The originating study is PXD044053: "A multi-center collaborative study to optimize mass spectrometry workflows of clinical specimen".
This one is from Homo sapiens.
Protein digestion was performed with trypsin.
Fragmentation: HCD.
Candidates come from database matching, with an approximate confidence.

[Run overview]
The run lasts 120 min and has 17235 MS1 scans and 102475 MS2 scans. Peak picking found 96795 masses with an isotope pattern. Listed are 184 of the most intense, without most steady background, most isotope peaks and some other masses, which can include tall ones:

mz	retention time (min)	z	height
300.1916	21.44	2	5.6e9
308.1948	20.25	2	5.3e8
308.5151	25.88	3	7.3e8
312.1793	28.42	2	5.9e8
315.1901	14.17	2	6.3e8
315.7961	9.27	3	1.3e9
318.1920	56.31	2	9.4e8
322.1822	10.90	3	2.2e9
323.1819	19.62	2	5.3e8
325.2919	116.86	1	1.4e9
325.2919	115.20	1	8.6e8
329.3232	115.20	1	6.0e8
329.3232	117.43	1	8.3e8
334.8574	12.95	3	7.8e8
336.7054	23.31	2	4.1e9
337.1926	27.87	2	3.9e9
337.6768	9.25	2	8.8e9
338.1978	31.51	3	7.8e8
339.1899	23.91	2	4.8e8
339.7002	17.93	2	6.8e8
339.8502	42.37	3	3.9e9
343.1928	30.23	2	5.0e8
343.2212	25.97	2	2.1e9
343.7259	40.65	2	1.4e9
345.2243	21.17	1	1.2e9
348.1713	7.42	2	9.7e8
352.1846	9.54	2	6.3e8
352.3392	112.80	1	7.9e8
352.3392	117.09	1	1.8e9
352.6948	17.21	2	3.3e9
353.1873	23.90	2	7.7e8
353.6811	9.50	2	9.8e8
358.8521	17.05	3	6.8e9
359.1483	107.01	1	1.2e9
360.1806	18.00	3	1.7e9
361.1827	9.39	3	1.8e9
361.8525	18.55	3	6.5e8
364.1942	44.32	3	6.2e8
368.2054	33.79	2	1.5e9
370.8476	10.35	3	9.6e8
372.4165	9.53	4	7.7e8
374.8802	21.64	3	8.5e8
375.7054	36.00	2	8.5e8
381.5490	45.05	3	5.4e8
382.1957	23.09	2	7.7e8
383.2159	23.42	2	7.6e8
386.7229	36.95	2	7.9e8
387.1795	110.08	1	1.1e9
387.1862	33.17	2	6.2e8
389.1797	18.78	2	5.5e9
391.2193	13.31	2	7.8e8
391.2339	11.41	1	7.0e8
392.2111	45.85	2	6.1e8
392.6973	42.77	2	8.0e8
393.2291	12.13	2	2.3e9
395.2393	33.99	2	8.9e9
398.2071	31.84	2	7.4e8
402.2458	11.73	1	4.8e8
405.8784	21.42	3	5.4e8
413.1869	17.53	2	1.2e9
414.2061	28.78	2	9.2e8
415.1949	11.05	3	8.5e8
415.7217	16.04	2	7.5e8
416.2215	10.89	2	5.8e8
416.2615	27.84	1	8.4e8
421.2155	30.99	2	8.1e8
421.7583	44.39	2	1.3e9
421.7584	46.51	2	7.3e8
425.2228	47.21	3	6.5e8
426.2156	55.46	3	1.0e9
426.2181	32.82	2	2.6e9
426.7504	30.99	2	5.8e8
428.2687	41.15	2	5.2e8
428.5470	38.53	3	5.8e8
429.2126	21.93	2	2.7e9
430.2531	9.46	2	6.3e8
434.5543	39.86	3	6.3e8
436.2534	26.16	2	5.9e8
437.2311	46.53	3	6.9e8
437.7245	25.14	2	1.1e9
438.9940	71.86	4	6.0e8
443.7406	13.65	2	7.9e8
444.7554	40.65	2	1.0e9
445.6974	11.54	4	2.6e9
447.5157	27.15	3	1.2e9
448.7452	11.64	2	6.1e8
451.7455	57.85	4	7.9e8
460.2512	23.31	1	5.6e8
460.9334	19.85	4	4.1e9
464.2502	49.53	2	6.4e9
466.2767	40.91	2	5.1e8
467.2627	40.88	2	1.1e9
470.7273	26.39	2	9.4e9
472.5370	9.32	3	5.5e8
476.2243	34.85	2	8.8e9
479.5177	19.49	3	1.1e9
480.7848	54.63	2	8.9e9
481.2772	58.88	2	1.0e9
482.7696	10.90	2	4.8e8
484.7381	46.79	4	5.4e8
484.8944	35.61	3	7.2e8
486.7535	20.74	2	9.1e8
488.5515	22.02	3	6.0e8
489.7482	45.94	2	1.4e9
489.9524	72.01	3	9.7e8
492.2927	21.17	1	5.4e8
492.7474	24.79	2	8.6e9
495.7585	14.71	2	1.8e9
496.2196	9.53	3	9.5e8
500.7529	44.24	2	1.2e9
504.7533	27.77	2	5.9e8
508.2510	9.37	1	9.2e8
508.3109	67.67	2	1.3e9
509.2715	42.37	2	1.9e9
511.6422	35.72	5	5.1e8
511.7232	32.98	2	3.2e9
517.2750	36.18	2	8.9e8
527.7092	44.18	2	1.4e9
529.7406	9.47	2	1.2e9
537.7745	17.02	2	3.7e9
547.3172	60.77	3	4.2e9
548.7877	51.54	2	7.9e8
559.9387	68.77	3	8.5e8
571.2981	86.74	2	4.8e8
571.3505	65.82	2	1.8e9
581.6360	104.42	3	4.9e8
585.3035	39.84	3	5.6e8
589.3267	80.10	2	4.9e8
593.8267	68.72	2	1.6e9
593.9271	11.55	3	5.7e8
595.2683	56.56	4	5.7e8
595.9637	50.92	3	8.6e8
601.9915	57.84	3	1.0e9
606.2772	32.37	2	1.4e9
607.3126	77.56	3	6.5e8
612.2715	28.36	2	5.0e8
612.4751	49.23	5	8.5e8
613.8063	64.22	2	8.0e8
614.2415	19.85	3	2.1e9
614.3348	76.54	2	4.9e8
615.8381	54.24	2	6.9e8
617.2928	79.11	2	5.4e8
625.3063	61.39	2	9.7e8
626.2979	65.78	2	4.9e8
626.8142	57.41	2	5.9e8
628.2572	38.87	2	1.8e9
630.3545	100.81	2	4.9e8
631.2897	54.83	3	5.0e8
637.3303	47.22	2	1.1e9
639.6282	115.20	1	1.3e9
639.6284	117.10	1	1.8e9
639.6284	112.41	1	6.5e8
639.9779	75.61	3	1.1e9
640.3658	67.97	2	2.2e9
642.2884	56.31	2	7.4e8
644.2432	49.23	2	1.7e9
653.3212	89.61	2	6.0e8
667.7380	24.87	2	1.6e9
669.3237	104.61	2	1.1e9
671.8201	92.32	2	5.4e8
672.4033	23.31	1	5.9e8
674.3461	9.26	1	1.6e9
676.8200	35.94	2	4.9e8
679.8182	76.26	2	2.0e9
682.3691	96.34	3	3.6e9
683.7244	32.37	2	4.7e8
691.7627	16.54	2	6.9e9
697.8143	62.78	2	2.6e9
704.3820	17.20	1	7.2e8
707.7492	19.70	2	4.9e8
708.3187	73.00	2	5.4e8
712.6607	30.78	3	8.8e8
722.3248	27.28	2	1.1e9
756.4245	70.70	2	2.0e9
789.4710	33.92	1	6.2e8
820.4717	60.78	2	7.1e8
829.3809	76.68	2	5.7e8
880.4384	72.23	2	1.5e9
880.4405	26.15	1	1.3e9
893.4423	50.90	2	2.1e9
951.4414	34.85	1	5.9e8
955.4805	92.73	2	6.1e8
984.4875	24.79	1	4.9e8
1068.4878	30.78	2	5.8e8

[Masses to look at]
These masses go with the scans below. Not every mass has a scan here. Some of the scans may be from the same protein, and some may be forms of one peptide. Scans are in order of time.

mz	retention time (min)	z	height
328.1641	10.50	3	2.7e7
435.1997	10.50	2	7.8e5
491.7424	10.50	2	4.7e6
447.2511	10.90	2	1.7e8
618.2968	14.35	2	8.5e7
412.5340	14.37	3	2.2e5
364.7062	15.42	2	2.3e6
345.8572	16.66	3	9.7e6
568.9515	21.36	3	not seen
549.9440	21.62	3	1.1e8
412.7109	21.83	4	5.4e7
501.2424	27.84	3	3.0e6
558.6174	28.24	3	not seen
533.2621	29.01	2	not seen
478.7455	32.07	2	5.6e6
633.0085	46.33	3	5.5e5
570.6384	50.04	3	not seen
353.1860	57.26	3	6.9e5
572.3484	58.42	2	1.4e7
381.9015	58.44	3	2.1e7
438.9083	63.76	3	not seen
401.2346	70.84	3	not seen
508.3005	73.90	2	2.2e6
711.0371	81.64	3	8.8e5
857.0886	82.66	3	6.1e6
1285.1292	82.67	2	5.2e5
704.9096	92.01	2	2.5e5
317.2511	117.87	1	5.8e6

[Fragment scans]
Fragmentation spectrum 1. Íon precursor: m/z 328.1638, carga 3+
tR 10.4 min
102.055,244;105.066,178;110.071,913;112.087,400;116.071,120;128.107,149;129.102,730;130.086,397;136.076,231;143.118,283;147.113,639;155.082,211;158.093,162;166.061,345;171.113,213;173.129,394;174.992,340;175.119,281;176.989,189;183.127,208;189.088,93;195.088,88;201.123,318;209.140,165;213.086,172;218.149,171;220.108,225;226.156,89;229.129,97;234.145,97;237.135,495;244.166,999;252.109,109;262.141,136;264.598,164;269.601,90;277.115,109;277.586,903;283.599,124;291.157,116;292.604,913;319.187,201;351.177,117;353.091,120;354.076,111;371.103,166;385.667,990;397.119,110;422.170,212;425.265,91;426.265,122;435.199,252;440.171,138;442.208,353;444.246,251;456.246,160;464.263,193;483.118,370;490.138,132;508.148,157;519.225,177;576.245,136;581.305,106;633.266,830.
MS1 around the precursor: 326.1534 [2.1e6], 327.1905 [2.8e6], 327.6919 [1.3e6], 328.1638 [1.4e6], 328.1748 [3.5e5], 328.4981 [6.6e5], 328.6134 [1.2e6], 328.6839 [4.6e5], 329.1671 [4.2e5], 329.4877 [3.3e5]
Annotation:
- imm(H), 110.071
- y1-H2O, 129.102
- y1-NH3, 130.086
- y1, 147.113
- internal HGG, 252.109
- y2, 262.141
- internal VHGG, 351.177
- y7++, 385.667
- y3, 422.170
- y8++, 435.199
- b5, 464.263
- y4, 519.225
- y5, 576.245
- y6, 633.266
Top candidate: LVHGGPC(+57.02)DK, 0.99
Protein: Kallikrein-6 (KLK6, Q92876)

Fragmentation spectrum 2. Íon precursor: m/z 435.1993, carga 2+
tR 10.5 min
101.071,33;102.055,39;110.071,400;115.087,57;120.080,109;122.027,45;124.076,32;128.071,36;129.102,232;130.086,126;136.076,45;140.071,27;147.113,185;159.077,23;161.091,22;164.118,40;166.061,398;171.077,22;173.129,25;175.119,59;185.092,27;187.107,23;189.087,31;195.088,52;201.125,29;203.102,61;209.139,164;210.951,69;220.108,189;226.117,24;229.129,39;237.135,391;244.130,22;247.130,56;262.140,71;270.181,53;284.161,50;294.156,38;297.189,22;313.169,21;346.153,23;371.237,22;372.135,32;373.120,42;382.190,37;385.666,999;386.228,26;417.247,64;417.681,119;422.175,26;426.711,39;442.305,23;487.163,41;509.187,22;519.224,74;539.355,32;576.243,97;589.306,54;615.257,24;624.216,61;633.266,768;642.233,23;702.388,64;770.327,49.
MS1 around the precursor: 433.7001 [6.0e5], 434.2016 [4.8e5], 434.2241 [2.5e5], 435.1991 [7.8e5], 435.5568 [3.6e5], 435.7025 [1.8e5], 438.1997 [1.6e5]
Relative to scan 1, this peptide measures about 113.09 Da lighter. The two peak together, so the shorter may have broken off the longer in the ion source. The peaks in common include scan 1's y1, y2, y3, y4, y5, y6 and y7++.
Annotation:
- imm(H), 110.071
- y1-H2O, 129.102
- y1-NH3, 130.086
- y1, 147.113
- internal HG, 195.088
- a2, 209.139
- b2, 237.135
- y2-H2O, 244.130
- y2, 262.140
- b3, 294.156
- internal GGPC(+57.02), 372.135
- internal PC(+57.02)D, 373.120
- y7++, 385.666
- y3, 422.175
- y4, 519.224
- y5, 576.243
- y6-H2O, 615.257
- y6, 633.266
- y7, 770.327
Top candidate: VHGGPC(+57.02)DK, 0.99
Protein: Kallikrein-6 (KLK6, Q92876)

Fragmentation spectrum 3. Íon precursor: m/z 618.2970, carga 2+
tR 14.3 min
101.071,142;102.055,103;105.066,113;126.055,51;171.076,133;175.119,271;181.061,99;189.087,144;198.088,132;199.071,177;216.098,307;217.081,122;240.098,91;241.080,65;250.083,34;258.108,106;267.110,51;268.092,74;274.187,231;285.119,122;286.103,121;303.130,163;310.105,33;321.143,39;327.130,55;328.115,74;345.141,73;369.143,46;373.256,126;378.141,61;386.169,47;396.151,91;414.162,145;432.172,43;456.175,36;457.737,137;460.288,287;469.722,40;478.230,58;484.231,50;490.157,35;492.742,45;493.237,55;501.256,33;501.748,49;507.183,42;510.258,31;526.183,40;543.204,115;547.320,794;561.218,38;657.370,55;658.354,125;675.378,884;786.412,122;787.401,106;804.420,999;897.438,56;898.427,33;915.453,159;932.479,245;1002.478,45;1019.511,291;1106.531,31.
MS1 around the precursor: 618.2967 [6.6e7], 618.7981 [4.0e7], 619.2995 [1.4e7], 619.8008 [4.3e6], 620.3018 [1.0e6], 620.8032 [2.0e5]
Annotation:
- imm(Q), 101.071
- a1, 102.055
- y1, 175.119
- a2, 189.087
- internal SQ-H2O, 198.088
- b2-H2O, 199.071
- internal SQ, 216.098
- b2, 217.081
- internal QE-H2O, 240.098
- internal QE, 258.108
- y2, 274.187
- internal SSQ-H2O, 285.119
- b3-H2O, 286.103
- internal SSQ, 303.130
- internal SQE-H2O, 327.130
- internal SQE, 345.141
- y3, 373.256
- internal QEQ, 386.169
- b4-H2O, 414.162
- b4, 432.172
- y8-H2O++, 457.737
- y4, 460.288
- y9-H2O++, 501.256
- y9-NH3++, 501.748
- y9++, 510.258
- b5-H2O, 543.204
- y5, 547.320
- b5, 561.218
- y6-H2O, 657.370
- y6-NH3, 658.354
- y6, 675.378
- y7-H2O, 786.412
- y7-NH3, 787.401
- y7, 804.420
- y8-NH3, 915.453
- y8, 932.479
- y9-NH3, 1002.478
- y9, 1019.511
Top candidate: ESSQEQSSVVR, 0.99
Protein: Kallikrein-6 (KLK6, Q92876)

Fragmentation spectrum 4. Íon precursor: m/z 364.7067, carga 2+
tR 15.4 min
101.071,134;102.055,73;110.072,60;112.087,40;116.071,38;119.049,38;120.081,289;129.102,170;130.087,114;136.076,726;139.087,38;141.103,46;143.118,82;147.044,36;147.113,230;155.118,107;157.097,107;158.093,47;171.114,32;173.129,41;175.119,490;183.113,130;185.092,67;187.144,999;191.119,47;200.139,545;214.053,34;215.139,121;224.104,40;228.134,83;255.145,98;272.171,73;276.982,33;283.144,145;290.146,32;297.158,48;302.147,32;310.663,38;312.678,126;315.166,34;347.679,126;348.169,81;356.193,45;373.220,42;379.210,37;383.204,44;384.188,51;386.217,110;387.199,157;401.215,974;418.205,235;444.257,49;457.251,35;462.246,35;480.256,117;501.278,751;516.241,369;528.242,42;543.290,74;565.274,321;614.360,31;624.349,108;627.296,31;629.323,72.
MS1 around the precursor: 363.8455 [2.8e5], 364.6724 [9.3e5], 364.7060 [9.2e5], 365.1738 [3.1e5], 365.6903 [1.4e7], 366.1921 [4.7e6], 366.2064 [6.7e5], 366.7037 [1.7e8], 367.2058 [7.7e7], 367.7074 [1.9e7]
Annotation:
- imm(R-NH3), 112.087
- y1-NH3, 158.093
- y1, 175.119
- a2, 200.139
- b2, 228.134
- y2-NH3, 255.145
- y2, 272.171
- b4, 356.193
- y3, 373.220
- y4, 444.257
- y5, 501.278
- y6, 614.360
Top candidate: NLGATPR, 0.99
Protein: Alpha-mannosidase 2x (MAN2A2, P49641)

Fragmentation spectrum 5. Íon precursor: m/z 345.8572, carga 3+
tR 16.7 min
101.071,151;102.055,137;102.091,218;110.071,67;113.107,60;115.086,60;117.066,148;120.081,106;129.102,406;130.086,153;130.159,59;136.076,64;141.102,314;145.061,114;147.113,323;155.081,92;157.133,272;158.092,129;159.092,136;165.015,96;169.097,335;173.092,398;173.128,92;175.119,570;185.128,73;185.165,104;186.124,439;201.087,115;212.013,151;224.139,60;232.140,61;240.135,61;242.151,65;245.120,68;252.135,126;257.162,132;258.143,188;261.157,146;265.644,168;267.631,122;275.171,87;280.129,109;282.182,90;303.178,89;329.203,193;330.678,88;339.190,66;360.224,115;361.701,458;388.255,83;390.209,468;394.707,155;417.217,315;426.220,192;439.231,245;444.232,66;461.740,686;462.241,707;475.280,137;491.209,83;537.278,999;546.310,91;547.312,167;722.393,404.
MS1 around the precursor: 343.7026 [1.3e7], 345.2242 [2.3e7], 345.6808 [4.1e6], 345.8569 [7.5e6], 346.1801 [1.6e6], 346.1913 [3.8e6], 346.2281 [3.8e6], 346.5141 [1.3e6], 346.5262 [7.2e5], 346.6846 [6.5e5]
Annotation:
- imm(Q), 101.071
- imm(E), 102.055
- imm(F), 120.081
- a2, 157.133
- y1-NH3, 158.092
- y1, 175.119
- b2, 185.128
- y2, 303.178
- y5++, 361.701
- y3, 390.209
- y6-H2O++, 417.217
- y6++, 426.220
- y7++, 461.740
- y7++ M+1, 462.241
- y4, 537.278
- y5, 722.393
Top candidate: IAEK(+57.02)FSQR, 0.90
Protein: Secretogranin-1 (CHGB, P05060)

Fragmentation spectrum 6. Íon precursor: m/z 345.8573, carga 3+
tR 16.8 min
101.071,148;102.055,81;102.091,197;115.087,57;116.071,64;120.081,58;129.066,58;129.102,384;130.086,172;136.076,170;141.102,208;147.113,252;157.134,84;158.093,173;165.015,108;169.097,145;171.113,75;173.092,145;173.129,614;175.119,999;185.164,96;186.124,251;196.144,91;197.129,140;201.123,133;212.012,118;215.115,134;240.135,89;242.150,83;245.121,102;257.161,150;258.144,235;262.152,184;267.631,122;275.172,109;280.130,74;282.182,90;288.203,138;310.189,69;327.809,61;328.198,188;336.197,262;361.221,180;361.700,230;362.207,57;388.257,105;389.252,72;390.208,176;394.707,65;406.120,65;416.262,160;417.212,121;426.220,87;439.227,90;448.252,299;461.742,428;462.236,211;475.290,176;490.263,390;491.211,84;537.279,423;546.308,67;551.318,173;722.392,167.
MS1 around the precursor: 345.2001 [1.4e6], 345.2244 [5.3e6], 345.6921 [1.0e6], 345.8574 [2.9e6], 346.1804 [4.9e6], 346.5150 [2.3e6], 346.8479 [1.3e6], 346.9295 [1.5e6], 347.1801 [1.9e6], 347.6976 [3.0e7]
The same precursor as scan 5 and at about the same time. Recurring here: scan 5's y1, y3, y4, y5, y5++, y6++ and y7++.
Annotation:
- imm(Q), 101.071
- imm(E), 102.055
- imm(F), 120.081
- a2, 157.134
- y1-NH3, 158.093
- y1, 175.119
- y5++, 361.700
- y3, 390.208
- y6-H2O++, 417.212
- y6++, 426.220
- y7++, 461.742
- internal EK(+57.02)F, 462.236
- y4, 537.279
- y5, 722.392
Top candidate: IAEK(+57.02)FSQR, 0.90
Protein: Secretogranin-1 (CHGB, P05060)

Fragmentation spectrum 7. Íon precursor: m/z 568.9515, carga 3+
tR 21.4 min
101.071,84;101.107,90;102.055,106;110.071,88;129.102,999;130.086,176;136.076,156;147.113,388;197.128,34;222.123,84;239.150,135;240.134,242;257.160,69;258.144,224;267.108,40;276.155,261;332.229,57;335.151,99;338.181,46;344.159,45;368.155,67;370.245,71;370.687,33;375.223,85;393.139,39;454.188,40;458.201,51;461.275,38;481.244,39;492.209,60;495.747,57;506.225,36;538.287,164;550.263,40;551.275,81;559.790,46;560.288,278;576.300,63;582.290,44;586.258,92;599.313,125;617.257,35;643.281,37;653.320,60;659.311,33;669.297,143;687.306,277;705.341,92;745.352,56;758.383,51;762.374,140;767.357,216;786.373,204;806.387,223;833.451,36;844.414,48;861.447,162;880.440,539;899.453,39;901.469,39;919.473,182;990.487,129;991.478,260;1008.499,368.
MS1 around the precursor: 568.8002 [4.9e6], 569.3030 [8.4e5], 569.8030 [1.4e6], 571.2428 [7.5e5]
Annotation:
- imm(Q), 101.071
- imm(K), 101.107
- imm(E), 102.055
- y1-H2O, 129.102
- y1-NH3, 130.086
- y1, 147.113
- y2, 332.229
- b6-H2O++, 335.151
- b6++, 344.159
- b4, 458.201
- y3, 461.275
- y4, 576.300
- b5, 586.258
- a6, 659.311
- b6-H2O, 669.297
- b6, 687.306
- y5, 705.341
- a7, 758.383
- b7, 786.373
- y6, 806.387
- b8, 899.453
- y7-H2O, 901.469
- y7, 919.473
Top candidate: DRADQTVLTEDEK(+57.02)K, 0.90
Protein: Secretogranin-1 (CHGB, P05060)

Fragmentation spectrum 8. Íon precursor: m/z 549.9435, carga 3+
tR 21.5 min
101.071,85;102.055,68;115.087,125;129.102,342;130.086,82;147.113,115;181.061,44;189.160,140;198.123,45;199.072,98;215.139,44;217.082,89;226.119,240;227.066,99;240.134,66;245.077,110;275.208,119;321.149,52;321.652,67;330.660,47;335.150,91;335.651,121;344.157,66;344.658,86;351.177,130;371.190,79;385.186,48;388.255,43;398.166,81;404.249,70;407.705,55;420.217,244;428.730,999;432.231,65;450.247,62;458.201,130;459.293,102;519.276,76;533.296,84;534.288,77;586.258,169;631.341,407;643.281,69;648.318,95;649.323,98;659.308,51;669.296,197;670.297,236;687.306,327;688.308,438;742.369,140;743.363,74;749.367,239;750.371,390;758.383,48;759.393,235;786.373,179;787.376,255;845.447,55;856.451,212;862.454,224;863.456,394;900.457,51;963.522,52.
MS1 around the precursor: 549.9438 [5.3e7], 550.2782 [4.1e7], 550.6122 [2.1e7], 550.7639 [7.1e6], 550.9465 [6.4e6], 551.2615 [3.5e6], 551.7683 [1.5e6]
Against scan 7, this peptide measures about 57.02 Da lighter. Recurring here: scan 7's b4, b5, b6, b6++, b7 and y1. Shifted by that mass: scan 7's y2 to 275.208, y3 to 404.249, y4 to 519.276, y5 to 648.318, y6 to 749.367.
Annotation:
- imm(Q), 101.071
- imm(E), 102.055
- y1-H2O, 129.102
- y1-NH3, 130.086
- y1, 147.113
- y2, 275.208
- b6-H2O++, 335.150
- b6++, 344.157
- y3, 404.249
- b4, 458.201
- y4, 519.276
- b5, 586.258
- y5, 648.318
- a6, 659.308
- b6-H2O, 669.296
- b6, 687.306
- y6, 749.367
- y13-NH3++, 758.383
- b7, 786.373
- y7, 862.454
Top candidate: DRADQTVLTEDEKK, 0.99
Protein: Secretogranin-1 (CHGB, P05060)

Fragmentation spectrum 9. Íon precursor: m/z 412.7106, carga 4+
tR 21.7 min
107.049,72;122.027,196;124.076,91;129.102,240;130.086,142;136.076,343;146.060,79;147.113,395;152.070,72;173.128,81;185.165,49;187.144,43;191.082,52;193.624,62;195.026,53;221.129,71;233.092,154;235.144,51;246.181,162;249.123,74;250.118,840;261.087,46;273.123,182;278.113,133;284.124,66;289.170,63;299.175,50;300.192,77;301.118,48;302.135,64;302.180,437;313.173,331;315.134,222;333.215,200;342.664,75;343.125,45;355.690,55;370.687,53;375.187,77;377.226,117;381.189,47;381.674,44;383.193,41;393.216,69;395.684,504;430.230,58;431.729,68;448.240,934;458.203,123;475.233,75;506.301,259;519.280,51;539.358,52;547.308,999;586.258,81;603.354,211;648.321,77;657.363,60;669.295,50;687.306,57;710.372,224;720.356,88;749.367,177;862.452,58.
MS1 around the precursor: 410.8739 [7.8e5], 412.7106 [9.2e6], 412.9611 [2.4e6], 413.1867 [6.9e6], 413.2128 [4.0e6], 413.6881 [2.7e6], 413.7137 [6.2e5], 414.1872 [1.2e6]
Same neutral mass as scan 8, at another charge and at about the same time. Shared peaks include that scan's b4, b5, b6, y1, y4, y5, y6 and y7.
Annotation:
- y1-H2O, 129.102
- y1-NH3, 130.086
- y1, 147.113
- y3-H2O++, 193.624
- y6++, 375.187
- y7++, 431.729
- b4, 458.203
- y4, 519.280
- b5, 586.258
- y5, 648.321
- b6-H2O, 669.295
- b6, 687.306
- y6, 749.367
- y7, 862.452
Top candidate: DRADQTVLTEDEKK, 0.90
Protein: Secretogranin-1 (CHGB, P05060)

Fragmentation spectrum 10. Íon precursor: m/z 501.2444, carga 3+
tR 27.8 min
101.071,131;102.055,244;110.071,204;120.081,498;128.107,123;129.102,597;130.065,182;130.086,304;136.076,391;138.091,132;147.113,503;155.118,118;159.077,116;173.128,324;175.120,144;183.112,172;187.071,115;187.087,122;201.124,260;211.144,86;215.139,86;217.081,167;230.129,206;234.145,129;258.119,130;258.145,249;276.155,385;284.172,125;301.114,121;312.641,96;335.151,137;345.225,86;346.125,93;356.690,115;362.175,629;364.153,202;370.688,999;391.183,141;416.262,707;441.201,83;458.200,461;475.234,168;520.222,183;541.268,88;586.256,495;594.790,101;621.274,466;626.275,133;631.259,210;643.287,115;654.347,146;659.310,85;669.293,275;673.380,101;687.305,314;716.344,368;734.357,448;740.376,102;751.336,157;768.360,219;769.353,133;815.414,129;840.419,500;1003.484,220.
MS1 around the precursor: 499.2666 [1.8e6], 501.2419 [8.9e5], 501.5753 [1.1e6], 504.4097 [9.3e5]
Compared with scan 8, the neutral mass is about 146.10 Da lighter. The peaks in common include scan 8's b4, b5 and y1.
Annotation:
- imm(Q), 101.071
- imm(E), 102.055
- y1-H2O, 129.102
- y1-NH3, 130.086
- y1, 147.113
- y3-H2O++, 187.087
- y2-H2O, 258.145
- y2, 276.155
- b6++, 335.151
- internal TED, 346.125
- y3, 391.183
- b4, 458.200
- y4, 520.222
- b5, 586.256
- y5, 621.274
- b6, 669.293
- y6-H2O, 716.344
- y6, 734.357
- b7-NH3, 751.336
- b7, 768.360
- y7-H2O, 815.414
Top candidate: DRADQT(-18.01)VLTEDEK, 0.60
Protein: Secretogranin-1 (CHGB, P05060), if the peptide is right

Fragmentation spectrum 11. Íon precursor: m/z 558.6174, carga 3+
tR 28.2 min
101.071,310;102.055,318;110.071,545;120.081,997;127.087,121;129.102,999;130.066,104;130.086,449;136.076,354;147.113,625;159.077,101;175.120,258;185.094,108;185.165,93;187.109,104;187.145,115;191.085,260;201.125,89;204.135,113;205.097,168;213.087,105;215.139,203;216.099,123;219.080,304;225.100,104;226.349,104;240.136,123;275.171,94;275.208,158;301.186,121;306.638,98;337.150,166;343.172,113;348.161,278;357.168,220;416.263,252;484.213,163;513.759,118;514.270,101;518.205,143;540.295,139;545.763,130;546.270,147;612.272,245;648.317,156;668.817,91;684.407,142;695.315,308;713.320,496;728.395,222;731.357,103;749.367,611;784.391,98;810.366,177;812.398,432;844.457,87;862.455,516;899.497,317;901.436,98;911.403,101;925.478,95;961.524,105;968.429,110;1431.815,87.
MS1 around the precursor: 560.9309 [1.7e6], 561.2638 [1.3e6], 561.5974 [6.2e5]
Annotation:
- imm(Q), 101.071
- imm(E), 102.055
- y1-H2O, 129.102
- y1-NH3, 130.086
- y1, 147.113
- y2, 275.208
- b5++, 306.638
- internal RAD, 343.172
- b6-H2O++, 348.161
- b6++, 357.168
- b4, 484.213
- b9++, 513.759
- b5, 612.272
- y5, 648.317
- b6-H2O, 695.315
- b6, 713.320
- y6-H2O, 731.357
- y6, 749.367
- a7, 784.391
- b7, 812.398
- y7-H2O, 844.457
- y7, 862.455
- b8, 925.478
- y8, 961.524
Top candidate: (+26.02)-DRADQTVLTEDEKK, 0.35
Protein: Secretogranin-1 (CHGB, P05060), if the peptide is right

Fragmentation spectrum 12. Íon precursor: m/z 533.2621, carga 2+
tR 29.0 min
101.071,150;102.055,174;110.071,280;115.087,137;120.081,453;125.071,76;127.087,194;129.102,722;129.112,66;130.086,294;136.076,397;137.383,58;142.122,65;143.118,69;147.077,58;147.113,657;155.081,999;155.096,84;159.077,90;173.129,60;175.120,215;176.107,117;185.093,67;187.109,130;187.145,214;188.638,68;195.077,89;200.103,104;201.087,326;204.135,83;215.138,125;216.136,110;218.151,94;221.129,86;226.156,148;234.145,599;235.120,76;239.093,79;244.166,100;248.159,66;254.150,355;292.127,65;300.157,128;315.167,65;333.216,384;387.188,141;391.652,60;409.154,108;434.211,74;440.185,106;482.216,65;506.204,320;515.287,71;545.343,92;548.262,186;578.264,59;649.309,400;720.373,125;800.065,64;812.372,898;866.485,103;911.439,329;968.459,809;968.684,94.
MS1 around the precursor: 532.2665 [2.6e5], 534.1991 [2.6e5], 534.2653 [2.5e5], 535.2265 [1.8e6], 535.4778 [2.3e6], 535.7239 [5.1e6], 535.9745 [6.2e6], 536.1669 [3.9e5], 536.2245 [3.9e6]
Annotation:
- a2, 127.087
- imm(R), 129.112
- imm(Y), 136.076
- b2, 155.081
- y1, 175.120
- a3, 226.156
- b3, 254.150
- internal TNV, 315.167
- y4, 548.262
- y5, 649.309
- y6, 812.372
- y7, 911.439
- y8, 968.459
Top candidate: PGVYTNVC(+57.02)R, 0.99
Protein: Kallikrein-6 (KLK6, Q92876)

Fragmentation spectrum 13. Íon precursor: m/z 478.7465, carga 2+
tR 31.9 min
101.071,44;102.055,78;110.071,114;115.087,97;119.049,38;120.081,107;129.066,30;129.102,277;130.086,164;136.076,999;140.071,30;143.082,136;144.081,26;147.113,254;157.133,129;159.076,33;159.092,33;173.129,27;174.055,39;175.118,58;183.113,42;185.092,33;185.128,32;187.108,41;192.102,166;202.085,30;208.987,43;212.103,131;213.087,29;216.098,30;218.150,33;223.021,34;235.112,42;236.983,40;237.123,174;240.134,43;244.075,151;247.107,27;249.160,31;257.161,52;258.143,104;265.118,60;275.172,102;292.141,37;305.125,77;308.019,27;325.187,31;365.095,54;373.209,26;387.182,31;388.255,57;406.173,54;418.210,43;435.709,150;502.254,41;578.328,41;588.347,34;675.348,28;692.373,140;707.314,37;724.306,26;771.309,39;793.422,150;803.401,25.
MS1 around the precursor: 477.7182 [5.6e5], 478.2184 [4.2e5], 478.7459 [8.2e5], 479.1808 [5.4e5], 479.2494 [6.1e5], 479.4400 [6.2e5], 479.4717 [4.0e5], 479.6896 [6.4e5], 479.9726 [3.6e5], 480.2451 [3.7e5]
Annotation:
- imm(Q), 101.071
- y1-H2O, 129.102
- y1-NH3, 130.086
- imm(Y), 136.076
- y1, 147.113
- imm(W), 159.092
- internal TN, 216.098
- a2, 237.123
- b2-H2O, 247.107
- y2-H2O, 257.161
- y2-NH3, 258.143
- b2, 265.118
- y2, 275.172
- internal NW(+3.99), 305.125
- y3, 388.255
- internal TNW(+3.99), 406.173
- internal NW(+3.99)I, 418.210
- y4, 578.328
- y5-NH3, 675.348
- y5, 692.373
- y6, 793.422
Top candidate: YTNW(+3.99)IQK, 0.90
Protein: Kallikrein-6 (KLK6, Q92876)

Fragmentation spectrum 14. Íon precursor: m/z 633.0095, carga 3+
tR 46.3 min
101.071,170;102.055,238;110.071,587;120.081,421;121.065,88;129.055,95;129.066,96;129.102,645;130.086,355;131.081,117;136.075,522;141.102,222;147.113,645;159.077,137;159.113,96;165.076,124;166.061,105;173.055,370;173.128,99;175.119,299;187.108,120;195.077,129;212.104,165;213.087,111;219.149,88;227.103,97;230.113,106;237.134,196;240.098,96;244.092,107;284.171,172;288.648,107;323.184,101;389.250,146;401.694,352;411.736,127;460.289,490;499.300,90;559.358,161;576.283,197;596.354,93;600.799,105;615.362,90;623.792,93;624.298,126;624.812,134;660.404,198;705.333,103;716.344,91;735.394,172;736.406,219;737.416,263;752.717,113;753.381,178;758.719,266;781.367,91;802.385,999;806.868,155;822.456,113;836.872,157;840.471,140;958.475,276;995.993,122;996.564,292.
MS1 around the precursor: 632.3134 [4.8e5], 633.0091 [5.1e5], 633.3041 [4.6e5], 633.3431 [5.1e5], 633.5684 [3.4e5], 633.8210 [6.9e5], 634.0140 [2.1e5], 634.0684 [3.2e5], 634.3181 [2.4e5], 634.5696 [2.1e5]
Annotation:
- imm(E), 102.055
- imm(H), 110.071
- imm(F), 120.081
- imm(Y), 136.075
- y1, 175.119
- y4++, 288.648
- b2, 323.184
- y6++, 401.694
- b7-H2O++, 411.736
- y4, 576.283
- y5, 705.333
- y6, 802.385
- b7-H2O, 822.456
- b7, 840.471
- y8, 958.475
- b9, 996.564
Top candidate: KH(+57.02)VLFGTVGVPEHTYR, 0.70
Protein: Thy-1 membrane glycoprotein (THY1, P04216), if the peptide is right

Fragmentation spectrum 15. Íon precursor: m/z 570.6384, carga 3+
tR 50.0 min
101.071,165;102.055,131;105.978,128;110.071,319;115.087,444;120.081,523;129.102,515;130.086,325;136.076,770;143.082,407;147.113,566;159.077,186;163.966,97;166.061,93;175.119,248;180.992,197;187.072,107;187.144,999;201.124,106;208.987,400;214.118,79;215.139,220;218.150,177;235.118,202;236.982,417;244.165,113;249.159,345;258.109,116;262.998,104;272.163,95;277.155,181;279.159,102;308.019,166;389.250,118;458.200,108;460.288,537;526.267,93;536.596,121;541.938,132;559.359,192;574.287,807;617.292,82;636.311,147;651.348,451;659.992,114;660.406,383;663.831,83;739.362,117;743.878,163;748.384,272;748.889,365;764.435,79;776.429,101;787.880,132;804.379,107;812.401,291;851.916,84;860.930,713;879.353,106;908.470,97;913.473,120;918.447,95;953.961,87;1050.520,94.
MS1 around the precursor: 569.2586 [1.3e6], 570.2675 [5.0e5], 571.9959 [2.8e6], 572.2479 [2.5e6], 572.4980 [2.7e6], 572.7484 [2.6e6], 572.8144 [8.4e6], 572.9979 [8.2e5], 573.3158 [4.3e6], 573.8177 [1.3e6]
Annotation:
- imm(Q), 101.071
- imm(H), 110.071
- imm(F), 120.081
- y1-H2O, 129.102
- y1-NH3, 130.086
- y1, 147.113
- a2, 187.144
- y2-NH3, 201.124
- b2, 215.139
- y2, 218.150
- a3, 244.165
- b3, 272.163
- y14++, 748.384
- y14++ M+1, 748.889
- y9, 913.473
- y10, 1050.520
Top candidate: TLGLFQHHDAITGTAK, 0.90
Protein: Alpha-mannosidase 2x (MAN2A2, P49641)

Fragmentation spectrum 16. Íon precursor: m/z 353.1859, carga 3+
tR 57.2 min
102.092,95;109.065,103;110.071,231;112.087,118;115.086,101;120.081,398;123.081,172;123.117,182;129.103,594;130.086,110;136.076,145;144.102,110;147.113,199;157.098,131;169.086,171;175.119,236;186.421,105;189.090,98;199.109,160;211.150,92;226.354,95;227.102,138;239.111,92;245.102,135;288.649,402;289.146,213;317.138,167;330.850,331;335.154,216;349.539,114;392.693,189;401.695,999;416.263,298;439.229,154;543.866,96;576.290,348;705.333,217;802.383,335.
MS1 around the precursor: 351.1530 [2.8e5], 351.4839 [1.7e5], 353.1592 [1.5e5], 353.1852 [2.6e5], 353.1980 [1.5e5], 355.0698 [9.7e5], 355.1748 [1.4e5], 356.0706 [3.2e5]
Annotation:
- imm(H), 110.071
- imm(R-NH3), 112.087
- a2, 129.103
- imm(Y), 136.076
- b2, 157.098
- y1, 175.119
- internal PE-CO, 199.109
- internal PE, 227.102
- y4++, 288.649
- y6-H2O++, 392.693
- y6++, 401.695
- y3, 439.229
- y4, 576.290
- y5, 705.333
- y6, 802.383
Top candidate: VGVPEHTYR, 0.99
Protein: Thy-1 membrane glycoprotein (THY1, P04216)

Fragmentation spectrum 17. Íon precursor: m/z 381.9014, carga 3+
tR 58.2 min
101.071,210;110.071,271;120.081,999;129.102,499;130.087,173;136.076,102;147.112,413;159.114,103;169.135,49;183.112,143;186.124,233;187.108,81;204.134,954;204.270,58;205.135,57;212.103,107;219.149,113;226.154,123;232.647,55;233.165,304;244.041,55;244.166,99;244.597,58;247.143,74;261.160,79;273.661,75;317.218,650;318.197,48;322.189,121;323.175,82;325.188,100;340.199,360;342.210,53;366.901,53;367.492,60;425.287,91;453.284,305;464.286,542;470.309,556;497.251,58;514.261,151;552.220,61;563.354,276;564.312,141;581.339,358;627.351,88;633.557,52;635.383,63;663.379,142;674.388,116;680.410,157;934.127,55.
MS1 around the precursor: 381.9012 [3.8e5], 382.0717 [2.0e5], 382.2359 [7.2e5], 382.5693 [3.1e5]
Annotation:
- imm(Q), 101.071
- imm(F), 120.081
- y1-H2O, 129.102
- y1-NH3, 130.087
- y1, 147.112
- y3++, 159.114
- y2-H2O, 186.124
- y2-NH3, 187.108
- y2, 204.134
- internal PN, 212.103
- internal VF-CO, 219.149
- b2, 226.154
- y4++, 232.647
- internal FL-CO, 233.165
- internal VF, 247.143
- internal FL, 261.160
- y3, 317.218
- b3-H2O, 322.189
- b3-NH3, 323.175
- internal PNL, 325.188
- b3, 340.199
- a4, 425.287
- b4, 453.284
- y4, 464.286
- y5, 563.354
- b5-NH3, 564.312
- b5, 581.339
- b6-NH3, 663.379
- y6-NH3, 674.388
- b6, 680.410
Top candidate: KPNLQVFLGK, 0.99
Protein: Kallikrein-6 (KLK6, Q92876)

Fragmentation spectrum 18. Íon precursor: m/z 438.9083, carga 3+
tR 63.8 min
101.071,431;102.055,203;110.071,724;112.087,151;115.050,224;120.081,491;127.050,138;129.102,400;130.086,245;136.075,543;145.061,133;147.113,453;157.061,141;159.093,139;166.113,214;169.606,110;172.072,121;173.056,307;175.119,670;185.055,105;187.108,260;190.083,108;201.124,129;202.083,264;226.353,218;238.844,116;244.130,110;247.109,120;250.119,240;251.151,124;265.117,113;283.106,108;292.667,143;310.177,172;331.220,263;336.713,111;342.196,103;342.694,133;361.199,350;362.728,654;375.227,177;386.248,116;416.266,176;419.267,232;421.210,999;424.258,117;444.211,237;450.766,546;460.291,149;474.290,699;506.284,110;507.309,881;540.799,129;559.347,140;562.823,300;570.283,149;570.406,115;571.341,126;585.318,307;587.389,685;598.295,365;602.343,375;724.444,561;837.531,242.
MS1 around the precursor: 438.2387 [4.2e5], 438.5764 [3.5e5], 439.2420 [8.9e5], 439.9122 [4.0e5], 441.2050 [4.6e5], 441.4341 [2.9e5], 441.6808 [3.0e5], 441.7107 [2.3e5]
Annotation:
- imm(Q), 101.071
- imm(E), 102.055
- imm(R-NH3), 112.087
- a2, 145.061
- y2++, 166.113
- b2, 173.056
- y1, 175.119
- b3-H2O, 283.106
- y2, 331.220
- y5++, 336.713
- y6++, 386.248
- y7++, 450.766
- y8++, 507.309
- y9-NH3++, 562.823
- y9++, 571.341
Top candidate: DGQLEVILDRR selected as M+1, 0.90
Protein: Alpha-mannosidase 2x (MAN2A2, P49641)

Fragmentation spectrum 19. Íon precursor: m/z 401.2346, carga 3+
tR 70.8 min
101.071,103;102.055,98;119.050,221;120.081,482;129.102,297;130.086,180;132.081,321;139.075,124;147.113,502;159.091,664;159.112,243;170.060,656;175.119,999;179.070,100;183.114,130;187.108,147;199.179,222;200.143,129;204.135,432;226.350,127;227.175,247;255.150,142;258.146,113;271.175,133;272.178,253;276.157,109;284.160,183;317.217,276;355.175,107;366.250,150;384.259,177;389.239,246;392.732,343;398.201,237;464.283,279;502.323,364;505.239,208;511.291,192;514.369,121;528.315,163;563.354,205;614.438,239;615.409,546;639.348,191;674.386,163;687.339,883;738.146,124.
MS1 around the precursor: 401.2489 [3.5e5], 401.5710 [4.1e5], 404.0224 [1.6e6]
Relative to scan 17, this peptide measures about 58.00 Da heavier. Recurring here: that scan's y1, y2, y3, y3++, y4 and y5. Shifted by that mass: that scan's b2 to 284.160, b3 to 398.201, b4 to 511.291, b5 to 639.348.
Annotation:
- imm(Q), 101.071
- imm(F), 120.081
- y1-H2O, 129.102
- y1-NH3, 130.086
- y1, 147.113
- y3++, 159.112
- y2-NH3, 187.108
- y2, 204.135
- b2, 284.160
- y3, 317.217
- b3, 398.201
- y4, 464.283
- b4, 511.291
- y5, 563.354
- b5, 639.348
- y6-NH3, 674.386
Top candidate: K(+58.01)PNLQVFLGK, 0.75
Protein: Kallikrein-6 (KLK6, Q92876), if the peptide is right

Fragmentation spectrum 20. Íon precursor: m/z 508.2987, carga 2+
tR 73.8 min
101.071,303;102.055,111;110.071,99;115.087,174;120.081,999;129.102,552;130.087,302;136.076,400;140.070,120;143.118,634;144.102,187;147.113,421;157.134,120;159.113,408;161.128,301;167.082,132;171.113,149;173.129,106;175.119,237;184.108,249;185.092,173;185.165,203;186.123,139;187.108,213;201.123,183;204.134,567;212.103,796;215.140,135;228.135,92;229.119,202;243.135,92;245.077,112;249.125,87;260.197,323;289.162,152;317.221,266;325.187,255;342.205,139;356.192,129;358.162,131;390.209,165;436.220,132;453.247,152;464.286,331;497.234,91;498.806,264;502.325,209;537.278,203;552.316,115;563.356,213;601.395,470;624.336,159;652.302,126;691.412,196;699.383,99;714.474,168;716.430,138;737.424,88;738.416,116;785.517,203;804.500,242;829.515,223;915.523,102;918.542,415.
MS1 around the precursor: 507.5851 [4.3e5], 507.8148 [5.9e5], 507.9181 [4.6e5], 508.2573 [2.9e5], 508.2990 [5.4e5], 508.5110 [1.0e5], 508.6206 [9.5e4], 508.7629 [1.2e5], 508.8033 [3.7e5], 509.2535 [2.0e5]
Relative to scan 17, the neutral mass is about 128.10 Da lighter. Recurring here: scan 17's y1, y2, y3, y4 and y5. Moved by the same mass: that scan's b3 to 212.103 (b2 here), b4 to 325.187 (b3 here), b5 to 453.247 (b4 here), b6 to 552.316 (b5 here).
Annotation:
- imm(Q), 101.071
- imm(F), 120.081
- y1-H2O, 129.102
- y1-NH3, 130.087
- y1, 147.113
- a2, 184.108
- y2-H2O, 186.123
- y2-NH3, 187.108
- y2, 204.134
- b2, 212.103
- y3, 317.221
- b3, 325.187
- internal NLQ, 356.192
- b4-NH3, 436.220
- b4, 453.247
- y4, 464.286
- b5, 552.316
- y5, 563.356
- y6, 691.412
- b6, 699.383
- y7, 804.500
- y8, 918.542
Top candidate: PNLQVFLGK, 0.99
Protein: Kallikrein-6 (KLK6, Q92876)

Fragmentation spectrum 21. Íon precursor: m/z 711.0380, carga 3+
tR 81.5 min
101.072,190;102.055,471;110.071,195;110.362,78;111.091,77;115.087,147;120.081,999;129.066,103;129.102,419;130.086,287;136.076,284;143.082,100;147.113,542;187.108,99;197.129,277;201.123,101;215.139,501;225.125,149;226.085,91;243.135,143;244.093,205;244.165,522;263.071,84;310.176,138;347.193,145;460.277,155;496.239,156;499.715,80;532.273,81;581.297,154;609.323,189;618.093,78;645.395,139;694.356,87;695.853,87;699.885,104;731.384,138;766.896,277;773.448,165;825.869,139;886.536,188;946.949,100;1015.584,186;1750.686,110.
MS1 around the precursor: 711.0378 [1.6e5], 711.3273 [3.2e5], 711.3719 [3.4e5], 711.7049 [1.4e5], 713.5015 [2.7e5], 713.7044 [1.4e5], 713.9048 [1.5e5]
Annotation:
- imm(Q), 101.072
- a1, 102.055
- internal AA-CO, 115.087
- y1-H2O, 129.102
- y1-NH3, 130.086
- internal AA, 143.082
- y1, 147.113
- a2, 215.139
- b2-H2O, 225.125
- internal EN-H2O, 226.085
- b2, 243.135
- internal EN, 244.093
- internal M(+15.99)D, 263.071
- y3, 347.193
- y4, 460.277
- b5-H2O, 581.297
- y5, 645.395
- y12++, 731.384
- y13++, 766.896
- y6, 773.448
- y7, 886.536
- y8, 1015.584
Top candidate: ELENLAAM(+15.99)DLELQK(+57.02)IAEK, 0.90
Protein: Secretogranin-1 (CHGB, P05060)

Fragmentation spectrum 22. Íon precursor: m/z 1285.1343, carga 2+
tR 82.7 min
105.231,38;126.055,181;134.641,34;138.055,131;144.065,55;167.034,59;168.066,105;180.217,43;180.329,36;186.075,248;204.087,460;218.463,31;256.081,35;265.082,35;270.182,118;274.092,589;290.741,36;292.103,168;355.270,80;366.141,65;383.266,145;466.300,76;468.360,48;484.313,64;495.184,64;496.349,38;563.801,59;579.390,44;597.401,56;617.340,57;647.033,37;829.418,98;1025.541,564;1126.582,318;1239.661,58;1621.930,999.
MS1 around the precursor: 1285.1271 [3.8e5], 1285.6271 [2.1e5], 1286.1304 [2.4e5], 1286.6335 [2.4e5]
Annotation:
- ox HexNAc fragment, 138.055
- ox HexNAc fragment, 144.065
- ox HexNAc-2H2O, 168.066
- ox HexNAc-H2O, 186.075
- ox HexNAc, 204.087
- b3, 270.182
- ox NeuAc-H2O, 274.092
- ox NeuAc, 292.103
- a4, 355.270
- ox HexHexNAc, 366.141
- b4, 383.266
- b5, 496.349
- y11++, 563.801
- b6-H2O, 579.390
- b6, 597.401
- y6, 617.340
- y8, 829.418
- y10, 1025.541
- y11, 1126.582
- y12, 1239.661
- Y0, 1621.930
Top candidate: LGVLITPVPDAQAATR with O-linked sugar of composition HexNAc1Hex1NeuAc2 (+947.323 Da); the site is not settled, 0.90
Protein: Fractalkine (CX3CL1, P78423)

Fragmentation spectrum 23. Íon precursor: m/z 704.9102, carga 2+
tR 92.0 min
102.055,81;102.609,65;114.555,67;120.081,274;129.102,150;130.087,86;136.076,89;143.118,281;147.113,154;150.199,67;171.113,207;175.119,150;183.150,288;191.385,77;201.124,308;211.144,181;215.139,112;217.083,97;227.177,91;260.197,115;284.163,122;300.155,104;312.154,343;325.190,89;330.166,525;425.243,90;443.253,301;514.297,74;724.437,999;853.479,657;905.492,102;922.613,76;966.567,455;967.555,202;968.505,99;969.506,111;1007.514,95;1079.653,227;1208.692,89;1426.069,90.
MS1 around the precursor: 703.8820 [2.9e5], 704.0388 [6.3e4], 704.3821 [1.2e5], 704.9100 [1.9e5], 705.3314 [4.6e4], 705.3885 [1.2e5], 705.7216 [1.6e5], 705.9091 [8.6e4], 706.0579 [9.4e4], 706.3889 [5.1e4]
Annotation:
- imm(E), 102.055
- y1, 175.119
- internal PL-CO, 183.150
- b2, 201.124
- internal PL, 211.144
- internal SE, 217.083
- internal LI, 227.177
- b3-H2O, 312.154
- b3, 330.166
- b4-H2O, 425.243
- b4, 443.253
- y4, 514.297
- y6, 724.437
- y7, 853.479
- y8, 966.567
- y9, 1079.653
- y10, 1208.692
Top candidate: LSELIQ(+0.98)PLPLER, 0.90
Protein: Kallikrein-6 (KLK6, Q92876)

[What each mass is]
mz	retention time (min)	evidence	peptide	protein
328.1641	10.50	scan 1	LVHGGPC(+57.02)DK	KLK6
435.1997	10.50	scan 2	VHGGPC(+57.02)DK	KLK6
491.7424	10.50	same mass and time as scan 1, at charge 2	LVHGGPC(+57.02)DK	KLK6
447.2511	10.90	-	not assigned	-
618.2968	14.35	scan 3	ESSQEQSSVVR	KLK6
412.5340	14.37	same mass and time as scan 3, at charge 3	ESSQEQSSVVR	KLK6
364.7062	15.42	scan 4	NLGATPR	MAN2A2
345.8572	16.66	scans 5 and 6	IAEK(+57.02)FSQR	CHGB
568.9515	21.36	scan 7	DRADQTVLTEDEK(+57.02)K	CHGB
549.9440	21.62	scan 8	DRADQTVLTEDEKK	CHGB
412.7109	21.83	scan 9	DRADQTVLTEDEKK	CHGB
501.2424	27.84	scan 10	DRADQT(-18.01)VLTEDEK (uncertain)	CHGB, if the peptide is right
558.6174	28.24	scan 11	(+26.02)-DRADQTVLTEDEKK (only a guess)	CHGB, if the peptide is right
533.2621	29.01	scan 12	PGVYTNVC(+57.02)R	KLK6
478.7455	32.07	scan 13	YTNW(+3.99)IQK	KLK6
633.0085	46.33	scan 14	KH(+57.02)VLFGTVGVPEHTYR (uncertain)	THY1, if the peptide is right
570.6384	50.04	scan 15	TLGLFQHHDAITGTAK	MAN2A2
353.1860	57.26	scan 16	VGVPEHTYR	THY1
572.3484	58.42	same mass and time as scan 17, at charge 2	KPNLQVFLGK	KLK6
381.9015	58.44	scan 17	KPNLQVFLGK	KLK6
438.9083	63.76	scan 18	DGQLEVILDRR selected as M+1	MAN2A2
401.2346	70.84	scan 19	K(+58.01)PNLQVFLGK (uncertain)	KLK6, if the peptide is right
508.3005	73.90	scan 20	PNLQVFLGK	KLK6
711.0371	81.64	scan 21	ELENLAAM(+15.99)DLELQK(+57.02)IAEK	CHGB
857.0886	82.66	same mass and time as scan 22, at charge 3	LGVLITPVPDAQAATR + O-linked sugar of composition HexNAc1Hex1NeuAc2 (+947.323 Da) (site open)	CX3CL1
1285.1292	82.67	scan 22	LGVLITPVPDAQAATR and O-linked sugar of composition HexNAc1Hex1NeuAc2 (+947.323 Da), position not fixed by the fragments	CX3CL1
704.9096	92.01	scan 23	LSELIQ(+0.98)PLPLER	KLK6
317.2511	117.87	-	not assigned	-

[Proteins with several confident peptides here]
- Scans 1, 2, 3, 12, 13, 17, 20 and 23: 8 peptides of Kallikrein-6 (KLK6, Q92876). These scans cover residues 22-30, 65-74, 81-91, 118-129 and 224-239 of its 244 residues. Scan 19 may belong here too.
- Scans 4, 15 and 18: 3 peptides of Alpha-mannosidase 2x (MAN2A2, P49641). These scans cover residues 277-283, 562-577 and 953-963 of its 1150 residues.
- Scans 5, 6, 7, 8, 9 and 21: 3 peptides of Secretogranin-1 (CHGB, P05060). These scans cover residues 641-676 of its 677 residues. Scans 10 and 11 may belong here too.